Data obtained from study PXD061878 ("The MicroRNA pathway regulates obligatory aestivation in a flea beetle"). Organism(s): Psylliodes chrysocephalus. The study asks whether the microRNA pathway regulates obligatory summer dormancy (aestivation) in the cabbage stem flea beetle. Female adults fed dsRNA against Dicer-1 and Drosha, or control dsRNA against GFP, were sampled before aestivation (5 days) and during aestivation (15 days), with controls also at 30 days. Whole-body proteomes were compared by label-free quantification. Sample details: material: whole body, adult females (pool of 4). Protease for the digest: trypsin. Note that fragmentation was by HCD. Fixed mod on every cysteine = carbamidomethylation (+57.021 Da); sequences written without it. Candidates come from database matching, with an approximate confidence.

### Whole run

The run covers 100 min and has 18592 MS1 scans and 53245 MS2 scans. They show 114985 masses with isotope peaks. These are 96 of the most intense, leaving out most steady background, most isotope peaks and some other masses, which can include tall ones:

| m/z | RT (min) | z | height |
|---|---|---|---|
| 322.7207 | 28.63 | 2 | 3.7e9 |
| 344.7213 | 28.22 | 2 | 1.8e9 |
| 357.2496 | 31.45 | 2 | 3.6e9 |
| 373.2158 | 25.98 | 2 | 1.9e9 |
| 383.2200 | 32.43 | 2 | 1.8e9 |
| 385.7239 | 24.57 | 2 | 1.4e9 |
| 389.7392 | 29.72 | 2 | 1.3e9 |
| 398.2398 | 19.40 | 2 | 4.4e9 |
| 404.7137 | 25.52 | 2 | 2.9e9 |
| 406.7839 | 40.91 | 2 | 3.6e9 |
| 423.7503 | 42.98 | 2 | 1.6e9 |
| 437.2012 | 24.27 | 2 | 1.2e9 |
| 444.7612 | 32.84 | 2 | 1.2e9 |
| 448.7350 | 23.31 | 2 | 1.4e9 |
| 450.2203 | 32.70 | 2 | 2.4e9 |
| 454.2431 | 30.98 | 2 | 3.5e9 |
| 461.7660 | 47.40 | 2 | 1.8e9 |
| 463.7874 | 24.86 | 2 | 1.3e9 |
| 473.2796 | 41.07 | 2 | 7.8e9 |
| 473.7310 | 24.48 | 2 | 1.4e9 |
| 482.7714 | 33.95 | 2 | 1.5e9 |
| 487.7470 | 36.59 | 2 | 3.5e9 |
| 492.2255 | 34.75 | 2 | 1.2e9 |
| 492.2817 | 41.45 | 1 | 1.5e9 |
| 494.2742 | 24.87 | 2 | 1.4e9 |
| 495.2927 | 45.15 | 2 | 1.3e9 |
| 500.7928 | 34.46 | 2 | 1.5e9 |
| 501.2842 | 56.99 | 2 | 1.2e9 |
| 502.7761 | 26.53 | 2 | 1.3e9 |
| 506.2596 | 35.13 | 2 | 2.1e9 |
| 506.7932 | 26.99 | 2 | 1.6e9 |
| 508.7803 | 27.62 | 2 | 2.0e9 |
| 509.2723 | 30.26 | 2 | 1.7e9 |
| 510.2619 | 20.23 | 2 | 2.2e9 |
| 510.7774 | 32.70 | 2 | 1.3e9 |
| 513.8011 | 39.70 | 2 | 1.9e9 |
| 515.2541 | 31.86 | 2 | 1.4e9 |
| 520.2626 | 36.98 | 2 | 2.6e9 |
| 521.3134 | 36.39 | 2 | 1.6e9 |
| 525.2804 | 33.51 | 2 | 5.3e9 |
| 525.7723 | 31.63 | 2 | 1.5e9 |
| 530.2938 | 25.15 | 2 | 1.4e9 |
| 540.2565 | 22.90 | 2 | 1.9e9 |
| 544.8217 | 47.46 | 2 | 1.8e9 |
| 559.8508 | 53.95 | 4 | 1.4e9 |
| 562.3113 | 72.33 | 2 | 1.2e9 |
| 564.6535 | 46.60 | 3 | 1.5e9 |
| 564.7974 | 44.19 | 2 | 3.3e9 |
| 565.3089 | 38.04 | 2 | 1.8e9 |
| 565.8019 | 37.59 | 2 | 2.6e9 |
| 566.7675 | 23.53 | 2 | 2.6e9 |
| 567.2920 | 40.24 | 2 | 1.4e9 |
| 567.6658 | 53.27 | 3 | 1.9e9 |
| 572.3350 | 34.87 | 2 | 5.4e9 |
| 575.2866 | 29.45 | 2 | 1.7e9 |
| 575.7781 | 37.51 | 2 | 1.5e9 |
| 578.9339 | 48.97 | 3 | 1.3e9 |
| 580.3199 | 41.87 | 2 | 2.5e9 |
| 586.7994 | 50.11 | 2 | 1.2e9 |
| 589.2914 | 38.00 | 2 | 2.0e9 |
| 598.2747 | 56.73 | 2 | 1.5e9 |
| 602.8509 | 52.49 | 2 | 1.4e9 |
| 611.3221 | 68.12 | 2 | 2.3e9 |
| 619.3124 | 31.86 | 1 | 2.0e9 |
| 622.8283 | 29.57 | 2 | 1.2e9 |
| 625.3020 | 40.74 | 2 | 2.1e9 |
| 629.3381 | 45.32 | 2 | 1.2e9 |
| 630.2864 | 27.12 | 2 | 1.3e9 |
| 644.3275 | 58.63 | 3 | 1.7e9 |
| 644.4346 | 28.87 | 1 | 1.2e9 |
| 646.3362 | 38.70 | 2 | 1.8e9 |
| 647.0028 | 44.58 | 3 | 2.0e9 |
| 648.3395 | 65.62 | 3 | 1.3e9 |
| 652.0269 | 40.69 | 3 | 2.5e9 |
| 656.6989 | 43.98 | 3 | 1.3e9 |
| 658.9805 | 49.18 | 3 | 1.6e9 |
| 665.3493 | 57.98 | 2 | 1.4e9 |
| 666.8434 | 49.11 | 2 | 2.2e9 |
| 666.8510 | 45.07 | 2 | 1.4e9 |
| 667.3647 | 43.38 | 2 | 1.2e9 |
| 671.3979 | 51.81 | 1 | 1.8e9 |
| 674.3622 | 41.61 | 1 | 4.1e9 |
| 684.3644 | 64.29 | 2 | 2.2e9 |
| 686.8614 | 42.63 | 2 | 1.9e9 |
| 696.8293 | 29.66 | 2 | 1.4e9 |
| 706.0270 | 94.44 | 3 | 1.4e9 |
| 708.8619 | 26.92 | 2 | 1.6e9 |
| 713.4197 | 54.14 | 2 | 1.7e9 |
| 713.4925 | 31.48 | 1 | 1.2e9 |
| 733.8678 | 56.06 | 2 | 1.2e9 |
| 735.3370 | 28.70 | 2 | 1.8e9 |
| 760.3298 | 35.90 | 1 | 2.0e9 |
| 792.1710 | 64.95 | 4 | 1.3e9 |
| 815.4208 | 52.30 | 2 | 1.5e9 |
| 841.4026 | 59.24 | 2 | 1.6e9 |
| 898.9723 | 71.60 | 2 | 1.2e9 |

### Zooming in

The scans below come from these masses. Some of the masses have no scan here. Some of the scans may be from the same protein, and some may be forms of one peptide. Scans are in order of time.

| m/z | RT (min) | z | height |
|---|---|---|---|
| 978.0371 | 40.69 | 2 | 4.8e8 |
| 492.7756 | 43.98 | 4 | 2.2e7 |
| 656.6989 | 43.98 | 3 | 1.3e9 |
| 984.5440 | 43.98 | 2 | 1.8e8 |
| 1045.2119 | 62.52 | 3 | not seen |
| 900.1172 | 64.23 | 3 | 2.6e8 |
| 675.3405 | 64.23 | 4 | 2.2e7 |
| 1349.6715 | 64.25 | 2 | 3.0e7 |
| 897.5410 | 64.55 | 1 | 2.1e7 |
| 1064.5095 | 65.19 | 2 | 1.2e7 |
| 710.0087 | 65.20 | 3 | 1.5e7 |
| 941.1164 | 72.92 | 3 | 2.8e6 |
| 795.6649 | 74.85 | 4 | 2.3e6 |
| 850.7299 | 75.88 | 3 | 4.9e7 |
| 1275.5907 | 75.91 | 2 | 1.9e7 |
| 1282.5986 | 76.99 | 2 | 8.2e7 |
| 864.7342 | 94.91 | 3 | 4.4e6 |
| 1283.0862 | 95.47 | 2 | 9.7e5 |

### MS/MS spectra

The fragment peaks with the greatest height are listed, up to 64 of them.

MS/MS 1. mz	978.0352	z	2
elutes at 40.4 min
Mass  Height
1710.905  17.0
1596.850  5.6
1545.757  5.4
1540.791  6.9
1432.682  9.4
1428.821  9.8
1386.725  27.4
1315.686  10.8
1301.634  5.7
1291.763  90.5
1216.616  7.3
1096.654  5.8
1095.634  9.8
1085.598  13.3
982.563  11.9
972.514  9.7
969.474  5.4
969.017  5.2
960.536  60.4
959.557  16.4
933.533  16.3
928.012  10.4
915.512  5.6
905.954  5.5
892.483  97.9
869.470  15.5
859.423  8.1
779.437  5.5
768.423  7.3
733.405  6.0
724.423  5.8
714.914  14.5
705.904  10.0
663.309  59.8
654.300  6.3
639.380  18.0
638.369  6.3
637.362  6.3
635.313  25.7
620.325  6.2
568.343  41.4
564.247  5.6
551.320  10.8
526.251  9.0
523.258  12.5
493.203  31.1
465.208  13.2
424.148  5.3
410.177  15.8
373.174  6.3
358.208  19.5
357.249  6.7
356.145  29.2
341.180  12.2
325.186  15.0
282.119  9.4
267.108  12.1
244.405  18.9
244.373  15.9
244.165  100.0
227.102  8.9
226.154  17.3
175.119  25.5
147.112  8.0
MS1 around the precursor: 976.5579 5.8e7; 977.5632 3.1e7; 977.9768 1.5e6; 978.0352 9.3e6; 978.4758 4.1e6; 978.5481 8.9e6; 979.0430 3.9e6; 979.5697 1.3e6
Top hit: VAPEEHPVLLTEAPLNPK via the M+1 peak
Probability correct: 0.90
Assignments: y1 (147.112) | y2 (244.165) | y3 (358.208) | y5 (568.343) | y6 (639.380) | y7 (768.423) | y8 (869.470) | y9 (982.563) | y10 (1095.634) | y12 (1291.763) | y13 (1428.821) | y13^2+ (714.914) | y14^2+ (779.437) | y16^2+ (892.483) | b5 (526.251) | b6 (663.309) | b8 (859.423) | b9 (972.514) | b10 (1085.598) | b12 (1315.686) | b13 (1386.725) | b15 (1596.850) | b16 (1710.905) | y2-18 (226.154) | y3-17 (341.180) | y5-17 (551.320) | y13-18^2+ (705.904) | a6 (635.313) | p-17^2+ (969.017) | internal PE (227.102) | internal EH (267.108) | internal PLN (325.186) | internal PEE (356.145) | internal PEEH (493.203)
Further peaks fit a co-eluting peptide: SGHQIMGNGEVMEEVLPK (2+), giving b3 (282.119) | y3 (357.249) | b4 (410.177) | b6 (654.300) | y12 (1301.634) | y13 (1432.682) | y14 (1545.757)

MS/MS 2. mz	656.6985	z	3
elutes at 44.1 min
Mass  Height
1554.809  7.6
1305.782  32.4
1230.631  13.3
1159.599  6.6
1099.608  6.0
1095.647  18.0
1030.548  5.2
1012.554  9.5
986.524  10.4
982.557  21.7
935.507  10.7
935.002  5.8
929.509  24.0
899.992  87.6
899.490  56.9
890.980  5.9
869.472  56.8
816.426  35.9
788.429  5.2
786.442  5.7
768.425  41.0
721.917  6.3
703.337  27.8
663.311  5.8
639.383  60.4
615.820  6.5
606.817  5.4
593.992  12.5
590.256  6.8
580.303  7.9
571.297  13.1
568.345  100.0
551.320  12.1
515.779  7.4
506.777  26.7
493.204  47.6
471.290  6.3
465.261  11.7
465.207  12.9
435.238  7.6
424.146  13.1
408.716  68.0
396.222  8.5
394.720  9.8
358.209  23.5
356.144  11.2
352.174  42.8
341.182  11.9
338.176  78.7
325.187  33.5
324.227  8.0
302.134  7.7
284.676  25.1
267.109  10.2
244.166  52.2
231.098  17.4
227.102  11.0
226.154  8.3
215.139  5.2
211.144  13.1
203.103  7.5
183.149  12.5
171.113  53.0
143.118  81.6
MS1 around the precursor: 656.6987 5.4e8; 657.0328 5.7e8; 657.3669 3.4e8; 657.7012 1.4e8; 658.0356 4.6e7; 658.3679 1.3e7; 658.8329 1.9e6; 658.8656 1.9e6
Top hit: VAPEEHPILLTEAPLNPK
Probability correct: 0.99
Assignments: y2 (244.166) | y3 (358.209) | y4 (471.290) | y5 (568.345) | y5^2+ (284.676) | y6 (639.383) | y7 (768.425) | y8 (869.472) | y8^2+ (435.238) | y9 (982.557) | y10 (1095.647) | y12 (1305.782) | y13^2+ (721.917) | y14^2+ (786.442) | y16^2+ (899.490) | y17^2+ (935.002) | b2 (171.113) | b6 (663.311) | b9 (986.524) | b10 (1099.608) | y2-18 (226.154) | y3-17 (341.182) | y5-17 (551.320) | y16-17^2+ (890.980) | a2 (143.118) | internal PI-28 (183.149) | internal TE-28 (203.103) | internal PI (211.144) | internal LT (215.139) | internal PE (227.102) | internal TE (231.098) | internal EH (267.109) | internal TEA (302.134) | internal PIL (324.227) | internal PLN (325.187) | internal PEE (356.144) | internal APLN (396.222) | internal PEEH (493.204) | internal PEEHP (590.256) | internal PEEHPI (703.337) | y16^2+ isotope (899.992) | y17^2+ isotope (935.507)

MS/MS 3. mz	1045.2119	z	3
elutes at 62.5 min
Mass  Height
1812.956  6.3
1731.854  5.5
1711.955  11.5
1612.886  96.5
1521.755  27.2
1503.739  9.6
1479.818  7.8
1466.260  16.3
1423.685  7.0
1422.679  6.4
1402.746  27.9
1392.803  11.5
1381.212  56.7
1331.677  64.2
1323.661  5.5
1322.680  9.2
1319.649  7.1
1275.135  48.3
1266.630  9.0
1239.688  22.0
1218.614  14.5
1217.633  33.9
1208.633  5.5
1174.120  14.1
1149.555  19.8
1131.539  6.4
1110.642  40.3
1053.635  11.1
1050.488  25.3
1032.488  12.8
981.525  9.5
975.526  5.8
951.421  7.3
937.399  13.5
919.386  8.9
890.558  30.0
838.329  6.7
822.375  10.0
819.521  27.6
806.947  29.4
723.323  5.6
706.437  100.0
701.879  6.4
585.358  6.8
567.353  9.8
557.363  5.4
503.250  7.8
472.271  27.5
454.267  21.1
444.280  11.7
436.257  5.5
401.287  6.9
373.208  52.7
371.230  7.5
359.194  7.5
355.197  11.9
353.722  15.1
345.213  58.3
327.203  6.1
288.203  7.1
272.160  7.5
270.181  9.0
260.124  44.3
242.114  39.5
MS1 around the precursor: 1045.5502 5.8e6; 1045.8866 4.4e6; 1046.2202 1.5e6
Top hit: TTGIVLDSGD[-18.0106]GVSHTVPIYEGYALPHAILR
Probability correct: 0.75
Alternatives: TTGIVLDSGDGVSHT[-18.0106]VPIYEGYALPHAILR [0.05]
Same sequence; the site is what is uncertain.
Assignments for the first candidate: y2 (288.203) | y3 (401.287) | y6 (706.437) | y6^2+ (353.722) | y7 (819.521) | y8 (890.558) | y10 (1110.642) | y11 (1239.688) | y12 (1402.746) | y12^2+ (701.879) | y14 (1612.886) | y14^2+ (806.947) | y15 (1711.955) | y17^2+ (975.526) | y22^2+ (1174.120) | y23^2+ (1217.633) | y24^2+ (1275.135) | y26^2+ (1381.212) | y28^2+ (1466.260) | b3 (260.124) | b4 (373.208) | b6 (585.358) | b15 (1422.679) | b16 (1521.755) | y23-18^2+ (1208.633) | y24-17^2+ (1266.630) | b3-18 (242.114) | b4-18 (355.197) | b5-18 (454.267) | b6-18 (567.353) | b16-18 (1503.739) | a4 (345.213) | a6 (557.363) | internal GIV (270.181) | internal TGI (272.160) | internal TGIV (371.230) | internal PIYE (503.250) | b15 isotope (1423.685)

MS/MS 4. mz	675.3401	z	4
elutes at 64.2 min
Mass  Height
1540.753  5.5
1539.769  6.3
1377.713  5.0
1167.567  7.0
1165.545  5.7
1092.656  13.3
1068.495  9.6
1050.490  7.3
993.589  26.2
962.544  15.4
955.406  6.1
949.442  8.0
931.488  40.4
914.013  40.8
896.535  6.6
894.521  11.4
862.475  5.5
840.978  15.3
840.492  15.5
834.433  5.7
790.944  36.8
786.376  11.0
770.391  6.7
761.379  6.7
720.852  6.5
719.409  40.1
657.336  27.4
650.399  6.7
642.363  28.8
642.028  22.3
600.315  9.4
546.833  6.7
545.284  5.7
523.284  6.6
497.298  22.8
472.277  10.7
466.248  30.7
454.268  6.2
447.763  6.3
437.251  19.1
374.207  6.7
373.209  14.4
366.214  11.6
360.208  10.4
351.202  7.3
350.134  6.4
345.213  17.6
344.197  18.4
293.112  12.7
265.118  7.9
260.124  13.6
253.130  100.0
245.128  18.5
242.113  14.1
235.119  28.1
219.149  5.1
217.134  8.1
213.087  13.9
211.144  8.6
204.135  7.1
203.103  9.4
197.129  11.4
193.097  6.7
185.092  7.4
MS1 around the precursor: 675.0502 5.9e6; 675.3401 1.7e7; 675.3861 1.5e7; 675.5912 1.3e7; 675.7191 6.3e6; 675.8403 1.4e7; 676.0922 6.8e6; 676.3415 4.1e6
Top hit: TTGIVLDSGDGVSHTVPIYEGYALPH
Probability correct: 0.99
Assignments: y2 (253.130) | y3 (366.214) | y4 (437.251) | y5 (600.315) | y6 (657.336) | y7 (786.376) | y8 (949.442) | b2 (203.103) | b3 (260.124) | b4 (373.209) | b5 (472.277) | b15^2+ (720.852) | b16 (1539.769) | b16^2+ (770.391) | y2-18 (235.119) | b2-18 (185.092) | b3-18 (242.113) | b5-18 (454.268) | b16-18^2+ (761.379) | a4 (345.213) | internal YEG (350.134) | internal PIY (374.207)

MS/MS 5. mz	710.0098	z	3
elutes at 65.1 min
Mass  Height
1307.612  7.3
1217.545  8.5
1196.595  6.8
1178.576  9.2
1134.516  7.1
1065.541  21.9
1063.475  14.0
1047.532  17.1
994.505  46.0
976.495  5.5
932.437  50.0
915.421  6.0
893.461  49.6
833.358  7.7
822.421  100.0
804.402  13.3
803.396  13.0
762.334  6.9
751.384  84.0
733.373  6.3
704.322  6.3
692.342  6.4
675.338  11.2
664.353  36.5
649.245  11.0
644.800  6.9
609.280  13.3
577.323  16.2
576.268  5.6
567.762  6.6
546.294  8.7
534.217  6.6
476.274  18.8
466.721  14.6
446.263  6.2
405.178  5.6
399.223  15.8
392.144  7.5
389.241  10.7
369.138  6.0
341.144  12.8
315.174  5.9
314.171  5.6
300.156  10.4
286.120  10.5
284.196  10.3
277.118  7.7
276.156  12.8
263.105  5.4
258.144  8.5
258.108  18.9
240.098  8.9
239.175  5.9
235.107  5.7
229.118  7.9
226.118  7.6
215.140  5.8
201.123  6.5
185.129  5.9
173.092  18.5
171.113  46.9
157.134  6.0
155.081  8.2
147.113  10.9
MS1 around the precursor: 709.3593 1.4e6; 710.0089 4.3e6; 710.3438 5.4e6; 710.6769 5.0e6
Top hit: VALDFEQEMATAASSTSLEK
Probability correct: 0.99
Assignments: y1 (147.113) | y2 (276.156) | y3 (389.241) | y4 (476.274) | y5 (577.323) | y6 (664.353) | y7 (751.384) | y8 (822.421) | y9 (893.461) | y10 (994.505) | y11 (1065.541) | y12 (1196.595) | b2 (171.113) | b3 (284.196) | b4 (399.223) | b5 (546.294) | b6 (675.338) | b7 (803.396) | b8 (932.437) | b9 (1063.475) | b10 (1134.516) | y2-18 (258.144) | y7-18 (733.373) | y8-18 (804.402) | y10-18 (976.495) | y11-18 (1047.532) | y12-18 (1178.576) | y13-18 (1307.612) | b8-17 (915.421) | b11-18 (1217.545) | internal AT-18 (155.081) | internal AL-28 (157.134) | internal AT (173.092) | internal AL (185.129) | internal SL (201.123) | internal LD (229.118) | internal DF-28 (235.107) | internal EQ-18 (240.098) | internal EQ (258.108) | internal DF (263.105) | internal FE (277.118) | internal ALD (300.156) | internal DFE (392.144) | internal FEQ (405.178) | internal FEQE (534.217)

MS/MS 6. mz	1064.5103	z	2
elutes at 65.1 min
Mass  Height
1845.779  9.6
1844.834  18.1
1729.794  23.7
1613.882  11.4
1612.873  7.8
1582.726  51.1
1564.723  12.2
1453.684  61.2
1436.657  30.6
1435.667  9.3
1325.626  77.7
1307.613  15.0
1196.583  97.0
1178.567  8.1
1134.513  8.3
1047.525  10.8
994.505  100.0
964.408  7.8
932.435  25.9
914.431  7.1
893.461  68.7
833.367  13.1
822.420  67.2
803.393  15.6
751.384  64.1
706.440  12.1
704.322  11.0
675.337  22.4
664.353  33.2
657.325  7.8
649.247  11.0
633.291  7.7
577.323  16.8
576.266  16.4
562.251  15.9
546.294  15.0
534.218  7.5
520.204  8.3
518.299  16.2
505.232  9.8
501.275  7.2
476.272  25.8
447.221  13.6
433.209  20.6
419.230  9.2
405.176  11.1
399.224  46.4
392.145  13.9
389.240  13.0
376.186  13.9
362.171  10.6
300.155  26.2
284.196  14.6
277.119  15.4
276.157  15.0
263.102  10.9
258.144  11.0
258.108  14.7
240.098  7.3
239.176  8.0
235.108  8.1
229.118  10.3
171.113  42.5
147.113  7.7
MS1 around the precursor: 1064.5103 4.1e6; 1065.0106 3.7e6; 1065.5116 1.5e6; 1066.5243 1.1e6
The same neutral mass as scan 5, in a different charge state and at about the same time. The peaks in common include that scan's y4, y5, y6, y7, y8, y9, y10 and y12.
Top hit: VALDFEQEMATAASSTSLEK
Probability correct: 0.99
Assignments: y1 (147.113) | y2 (276.157) | y3 (389.240) | y4 (476.272) | y5 (577.323) | y6 (664.353) | y7 (751.384) | y8 (822.420) | y9 (893.461) | y10 (994.505) | y12 (1196.583) | y13 (1325.626) | y14 (1453.684) | y15 (1582.726) | y16 (1729.794) | y17 (1844.834) | b2 (171.113) | b3 (284.196) | b4 (399.224) | b5 (546.294) | b6 (675.337) | b7 (803.393) | b8 (932.435) | b10 (1134.513) | y2-18 (258.144) | y11-18 (1047.525) | y12-18 (1178.567) | y13-18 (1307.613) | y14-18 (1435.667) | y14-17 (1436.657) | y15-18 (1564.723) | b6-18 (657.325) | b8-18 (914.431) | a5 (518.299) | internal LD (229.118) | internal DF-28 (235.108) | internal EQ-18 (240.098) | internal EQ (258.108) | internal DF (263.102) | internal FE (277.119) | internal ALD (300.155) | internal LDF (376.186) | internal DFE (392.145) | internal FEQ (405.176) | internal ALDF (447.221) | internal LDFE (505.232) | internal DFEQ (520.204) | internal FEQE (534.218)

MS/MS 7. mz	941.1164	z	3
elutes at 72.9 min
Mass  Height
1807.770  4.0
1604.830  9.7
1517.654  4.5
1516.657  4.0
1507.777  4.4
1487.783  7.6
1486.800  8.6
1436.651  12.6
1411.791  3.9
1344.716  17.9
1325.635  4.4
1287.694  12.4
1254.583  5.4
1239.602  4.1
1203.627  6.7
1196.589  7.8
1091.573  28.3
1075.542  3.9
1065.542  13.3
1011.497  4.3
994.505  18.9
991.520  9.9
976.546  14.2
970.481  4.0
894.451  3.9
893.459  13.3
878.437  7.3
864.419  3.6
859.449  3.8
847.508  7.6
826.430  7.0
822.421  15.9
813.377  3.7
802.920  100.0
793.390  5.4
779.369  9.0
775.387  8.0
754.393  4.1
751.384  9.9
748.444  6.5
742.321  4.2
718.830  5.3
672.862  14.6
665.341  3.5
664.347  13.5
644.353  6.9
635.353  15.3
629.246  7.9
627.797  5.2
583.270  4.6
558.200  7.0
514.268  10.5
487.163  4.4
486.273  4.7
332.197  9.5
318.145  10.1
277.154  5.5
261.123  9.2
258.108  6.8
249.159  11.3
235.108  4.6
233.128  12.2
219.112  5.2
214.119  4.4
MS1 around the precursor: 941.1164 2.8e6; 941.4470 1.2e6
Compared with scan 5, the neutral mass is about 693.32 Da heavier. The peaks in common include that scan's y6, y7, y8, y9, y10, y11 and y12. Shifted by that mass: scan 5's b2 to 864.419 (b7 here), b5 to 1239.602 (b10 here).
Top hit: EKLCYVALDFEQEMATAASSTSLEK
Probability correct: 0.85
Assignments: y6 (664.347) | y7 (751.384) | y8 (822.421) | y9 (893.459) | y10 (994.505) | y11 (1065.542) | y12 (1196.589) | y13 (1325.635) | b6 (793.390) | b7 (864.419) | b10 (1239.602) | b13^2+ (813.377) | y14-17 (1436.651) | y14-17^2+ (718.830) | b6-18 (775.387)

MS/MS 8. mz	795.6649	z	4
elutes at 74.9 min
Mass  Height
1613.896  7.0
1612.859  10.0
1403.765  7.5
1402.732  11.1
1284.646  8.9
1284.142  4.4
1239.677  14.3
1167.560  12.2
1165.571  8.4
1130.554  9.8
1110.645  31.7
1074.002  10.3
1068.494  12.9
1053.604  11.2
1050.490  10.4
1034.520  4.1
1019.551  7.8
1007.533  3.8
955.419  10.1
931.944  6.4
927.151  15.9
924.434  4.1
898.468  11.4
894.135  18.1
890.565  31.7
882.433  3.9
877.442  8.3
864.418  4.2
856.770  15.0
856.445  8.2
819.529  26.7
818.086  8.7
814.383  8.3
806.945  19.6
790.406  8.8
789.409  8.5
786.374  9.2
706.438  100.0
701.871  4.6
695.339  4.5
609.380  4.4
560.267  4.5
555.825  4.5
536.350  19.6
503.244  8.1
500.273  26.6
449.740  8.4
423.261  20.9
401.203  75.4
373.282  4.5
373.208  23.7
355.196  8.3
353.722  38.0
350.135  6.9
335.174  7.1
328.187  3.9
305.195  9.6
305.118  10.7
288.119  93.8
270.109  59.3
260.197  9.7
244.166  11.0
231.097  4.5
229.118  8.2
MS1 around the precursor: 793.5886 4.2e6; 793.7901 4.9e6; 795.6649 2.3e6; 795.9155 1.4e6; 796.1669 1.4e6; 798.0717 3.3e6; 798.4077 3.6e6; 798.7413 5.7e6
Top hit: [+27.9949]-TTGIVLDSGDGVSHTVPIYEGYALPHAILR
Probability correct: 0.85
Assignments: y5 (609.380) | y5^2+ (305.195) | y6 (706.438) | y6^2+ (353.722) | y7 (819.529) | y8 (890.565) | y9 (1053.604) | y10 (1110.645) | y10^2+ (555.825) | y11 (1239.677) | y12 (1402.732) | y12^2+ (701.871) | y14 (1612.859) | y14^2+ (806.945) | y23^3+ (818.086) | y24^2+ (1284.142) | y24^3+ (856.445) | y25^3+ (894.135) | y26^3+ (927.151) | b2 (231.097) | b3 (288.119) | b4 (401.203) | b5 (500.273) | b3-18 (270.109) | a4 (373.208) | internal LD (229.118) | internal VLD (328.187) | internal YEG (350.135) | internal PIYEG (560.267) | y24^2+ isotope (1284.646)

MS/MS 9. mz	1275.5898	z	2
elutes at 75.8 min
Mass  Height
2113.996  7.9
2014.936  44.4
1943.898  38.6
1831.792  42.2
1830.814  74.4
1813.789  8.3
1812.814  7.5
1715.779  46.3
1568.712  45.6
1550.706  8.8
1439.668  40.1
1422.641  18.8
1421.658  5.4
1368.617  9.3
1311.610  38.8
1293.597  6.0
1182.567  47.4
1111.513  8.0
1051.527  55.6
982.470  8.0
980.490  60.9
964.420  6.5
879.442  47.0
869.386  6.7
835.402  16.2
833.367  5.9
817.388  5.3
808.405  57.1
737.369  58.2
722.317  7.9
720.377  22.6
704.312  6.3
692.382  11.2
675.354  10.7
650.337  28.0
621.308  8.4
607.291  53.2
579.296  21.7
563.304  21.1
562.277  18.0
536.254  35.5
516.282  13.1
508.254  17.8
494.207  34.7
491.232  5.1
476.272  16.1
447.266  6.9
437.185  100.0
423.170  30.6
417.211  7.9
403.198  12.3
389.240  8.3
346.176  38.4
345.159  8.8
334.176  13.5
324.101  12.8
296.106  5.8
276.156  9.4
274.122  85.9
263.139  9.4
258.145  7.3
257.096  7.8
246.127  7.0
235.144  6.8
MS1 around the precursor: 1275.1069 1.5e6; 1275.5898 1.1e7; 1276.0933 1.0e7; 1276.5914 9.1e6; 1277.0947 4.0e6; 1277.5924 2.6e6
Top hit: LCYVALDFEQEMATAASSSSLEK
Probability correct: 0.99
Assignments: y2 (276.156) | y3 (389.240) | y4 (476.272) | y5 (563.304) | y6 (650.337) | y7 (737.369) | y8 (808.405) | y9 (879.442) | y10 (980.490) | y11 (1051.527) | y12 (1182.567) | y13 (1311.610) | y14 (1439.668) | y15 (1568.712) | y16 (1715.779) | y17 (1830.814) | y18 (1943.898) | y19 (2014.936) | y20 (2113.996) | b2 (274.122) | b3 (437.185) | b4 (536.254) | b5 (607.291) | b6 (720.377) | b7 (835.402) | b8 (982.470) | b9 (1111.513) | b11 (1368.617) | y2-18 (258.145) | y13-18 (1293.597) | y14-18 (1421.658) | y14-17 (1422.641) | y15-18 (1550.706) | b7-18 (817.388) | a2 (246.127) | a5 (579.296) | a6 (692.382) | internal YV-28 (235.144) | internal YV (263.139) | internal CY-28 (296.106) | internal CY (324.101) | internal YVA (334.176) | internal CYV (423.170) | internal CYVA (494.207)

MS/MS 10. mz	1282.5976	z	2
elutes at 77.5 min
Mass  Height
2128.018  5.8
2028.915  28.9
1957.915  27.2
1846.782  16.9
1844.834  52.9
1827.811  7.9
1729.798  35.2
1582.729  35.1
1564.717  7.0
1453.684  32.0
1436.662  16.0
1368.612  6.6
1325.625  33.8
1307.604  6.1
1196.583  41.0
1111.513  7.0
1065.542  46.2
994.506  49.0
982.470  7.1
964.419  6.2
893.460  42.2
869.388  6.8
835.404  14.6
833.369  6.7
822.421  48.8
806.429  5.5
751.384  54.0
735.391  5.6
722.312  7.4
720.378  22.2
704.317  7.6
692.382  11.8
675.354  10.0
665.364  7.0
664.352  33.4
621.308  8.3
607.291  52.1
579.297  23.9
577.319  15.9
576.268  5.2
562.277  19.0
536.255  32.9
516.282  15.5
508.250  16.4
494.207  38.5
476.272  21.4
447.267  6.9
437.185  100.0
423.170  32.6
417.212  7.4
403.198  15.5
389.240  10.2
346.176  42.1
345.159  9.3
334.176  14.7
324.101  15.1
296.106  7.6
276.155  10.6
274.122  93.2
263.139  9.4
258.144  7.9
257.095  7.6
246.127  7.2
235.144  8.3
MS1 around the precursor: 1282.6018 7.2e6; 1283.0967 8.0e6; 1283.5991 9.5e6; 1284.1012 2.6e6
Top hit: no peptide assigned

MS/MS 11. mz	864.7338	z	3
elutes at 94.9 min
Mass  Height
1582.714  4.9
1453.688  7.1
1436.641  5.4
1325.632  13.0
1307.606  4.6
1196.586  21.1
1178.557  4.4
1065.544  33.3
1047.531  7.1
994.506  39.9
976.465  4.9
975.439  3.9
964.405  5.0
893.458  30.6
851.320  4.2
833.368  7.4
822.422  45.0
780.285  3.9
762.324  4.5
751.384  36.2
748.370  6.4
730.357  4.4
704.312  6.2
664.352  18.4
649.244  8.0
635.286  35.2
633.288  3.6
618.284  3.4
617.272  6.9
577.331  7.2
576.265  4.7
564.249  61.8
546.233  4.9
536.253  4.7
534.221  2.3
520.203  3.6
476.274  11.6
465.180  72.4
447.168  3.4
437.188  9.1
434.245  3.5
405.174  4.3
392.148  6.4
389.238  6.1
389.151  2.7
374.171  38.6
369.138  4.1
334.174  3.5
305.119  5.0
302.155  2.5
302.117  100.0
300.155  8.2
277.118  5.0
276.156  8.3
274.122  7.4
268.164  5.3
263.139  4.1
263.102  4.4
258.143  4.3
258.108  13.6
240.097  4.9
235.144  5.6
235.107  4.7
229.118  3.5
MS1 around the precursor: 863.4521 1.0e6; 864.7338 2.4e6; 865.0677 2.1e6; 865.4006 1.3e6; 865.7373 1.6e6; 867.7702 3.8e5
Compared with scan 7, the neutral mass is about 229.15 Da lighter. The peaks in common include scan 7's y6, y7, y8, y9, y10, y11, y12 and y13. Shifted by that mass: scan 7's b6 to 564.249 (b4 here), b7 to 635.286 (b5 here).
Top hit: [+27.9949]-LCYVALDFEQEMATAASSTSLEK
Probability correct: 0.90
Assignments: y2 (276.156) | y3 (389.238) | y4 (476.274) | y6 (664.352) | y7 (751.384) | y8 (822.422) | y9 (893.458) | y10 (994.506) | y11 (1065.544) | y12 (1196.586) | y13 (1325.632) | y14 (1453.688) | y15 (1582.714) | b2 (302.117) | b3 (465.180) | b4 (564.249) | b5 (635.286) | b6 (748.370) | y2-18 (258.143) | y11-18 (1047.531) | y13-18 (1307.606) | b3-18 (447.168) | b4-18 (546.233) | b5-18 (617.272) | b6-18 (730.357) | a2 (274.122) | a3 (437.188) | a4 (536.253) | internal LD (229.118) | internal DF-28 (235.107) | internal YV-28 (235.144) | internal EQ-18 (240.097) | internal EQ (258.108) | internal DF (263.102) | internal YV (263.139) | internal FE (277.118) | internal ALD (300.155) | internal YVA (334.174) | internal QEM (389.151) | internal DFE (392.148) | internal DFEQ (520.203) | internal FEQE (534.221)

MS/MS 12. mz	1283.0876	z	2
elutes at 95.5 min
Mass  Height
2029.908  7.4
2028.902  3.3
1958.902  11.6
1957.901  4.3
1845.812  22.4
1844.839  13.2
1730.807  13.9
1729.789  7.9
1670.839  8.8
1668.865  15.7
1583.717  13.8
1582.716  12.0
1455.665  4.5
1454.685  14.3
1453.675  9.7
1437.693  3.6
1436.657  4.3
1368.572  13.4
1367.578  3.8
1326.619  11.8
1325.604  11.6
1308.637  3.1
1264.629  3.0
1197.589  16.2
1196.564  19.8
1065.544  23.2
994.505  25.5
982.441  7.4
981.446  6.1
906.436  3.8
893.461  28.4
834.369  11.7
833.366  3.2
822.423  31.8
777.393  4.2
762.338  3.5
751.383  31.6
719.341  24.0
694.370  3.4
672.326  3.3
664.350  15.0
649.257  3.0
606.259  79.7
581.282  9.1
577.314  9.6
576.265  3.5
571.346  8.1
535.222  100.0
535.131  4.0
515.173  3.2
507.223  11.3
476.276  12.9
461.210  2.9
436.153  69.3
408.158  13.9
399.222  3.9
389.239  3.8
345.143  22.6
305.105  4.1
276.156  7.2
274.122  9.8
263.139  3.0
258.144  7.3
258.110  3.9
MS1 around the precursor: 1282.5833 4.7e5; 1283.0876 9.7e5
Compared with scan 11, the neutral mass is about 27.02 Da lighter. Recurring here: that scan's y3, y4, y6, y7, y8, y9, y10 and y11.
Top hit: LCYVALDFEQ[+0.9840]EMATAASSTSLEK
Probability correct: 0.65
Assignments: y2 (276.156) | y3 (389.239) | y4 (476.276) | y5 (577.314) | y6 (664.350) | y7 (751.383) | y8 (822.423) | y9 (893.461) | y10 (994.505) | y11 (1065.544) | y14 (1454.685) | y15 (1583.717) | y16 (1730.807) | y17 (1845.812) | y18 (1958.902) | y19 (2029.908) | b2 (274.122) | y2-18 (258.144) | y14-18 (1436.657) | internal VALD (399.222)

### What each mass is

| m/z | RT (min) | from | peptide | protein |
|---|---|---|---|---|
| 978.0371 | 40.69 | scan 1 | VAPEEHPVLLTEAPLNPK via the M+1 peak | Actin (A0A9P0G364) |
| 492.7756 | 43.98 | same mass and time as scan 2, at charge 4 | VAPEEHPILLTEAPLNPK | a variant or close relative of Actin (A0A9P0G364) |
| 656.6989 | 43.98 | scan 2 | VAPEEHPILLTEAPLNPK | a variant or close relative of Actin (A0A9P0G364) |
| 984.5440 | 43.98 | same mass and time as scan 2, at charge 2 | VAPEEHPILLTEAPLNPK | a variant or close relative of Actin (A0A9P0G364) |
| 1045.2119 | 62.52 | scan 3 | TTGIVLDSGD[-18.0106]GVSHTVPIYEGYALPHAILR (site uncertain) | a variant or close relative of Actin (A0A9P0G364) |
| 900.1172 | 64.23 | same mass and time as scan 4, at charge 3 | TTGIVLDSGDGVSHTVPIYEGYALPH | a variant or close relative of Actin (A0A9P0G364) |
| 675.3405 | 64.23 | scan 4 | TTGIVLDSGDGVSHTVPIYEGYALPH | a variant or close relative of Actin (A0A9P0G364) |
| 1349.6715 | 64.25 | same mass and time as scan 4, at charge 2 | TTGIVLDSGDGVSHTVPIYEGYALPH | a variant or close relative of Actin (A0A9P0G364) |
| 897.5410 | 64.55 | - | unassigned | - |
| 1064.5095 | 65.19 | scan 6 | VALDFEQEMATAASSTSLEK | a variant or close relative of Actin (A0A9P0G364) |
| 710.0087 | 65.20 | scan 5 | VALDFEQEMATAASSTSLEK | a variant or close relative of Actin (A0A9P0G364) |
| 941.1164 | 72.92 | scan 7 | EKLCYVALDFEQEMATAASSTSLEK | a variant or close relative of Actin (A0A9P0G364) |
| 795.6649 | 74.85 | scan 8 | [+27.9949]-TTGIVLDSGDGVSHTVPIYEGYALPHAILR | a variant or close relative of Actin (A0A9P0G364) |
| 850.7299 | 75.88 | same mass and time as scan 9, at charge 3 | LCYVALDFEQEMATAASSSSLEK | a variant or close relative of Actin (A0A9P0G364) |
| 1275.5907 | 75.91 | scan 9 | LCYVALDFEQEMATAASSSSLEK | a variant or close relative of Actin (A0A9P0G364) |
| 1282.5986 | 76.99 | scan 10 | unassigned | - |
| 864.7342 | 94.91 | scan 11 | [+27.9949]-LCYVALDFEQEMATAASSTSLEK | a variant or close relative of Actin (A0A9P0G364) |
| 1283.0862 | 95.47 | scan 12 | LCYVALDFEQ[+0.9840]EMATAASSTSLEK (uncertain) | a variant or close relative of Actin (A0A9P0G364), if the peptide is right |

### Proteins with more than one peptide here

- Scans 1, 2, 3, 4, 5, 6, 7, 8, 9 and 11: 8 peptides of Actin (PSYICH_LOCUS1990, A0A9P0G364) or of its close relatives. Scan 12 may belong here too.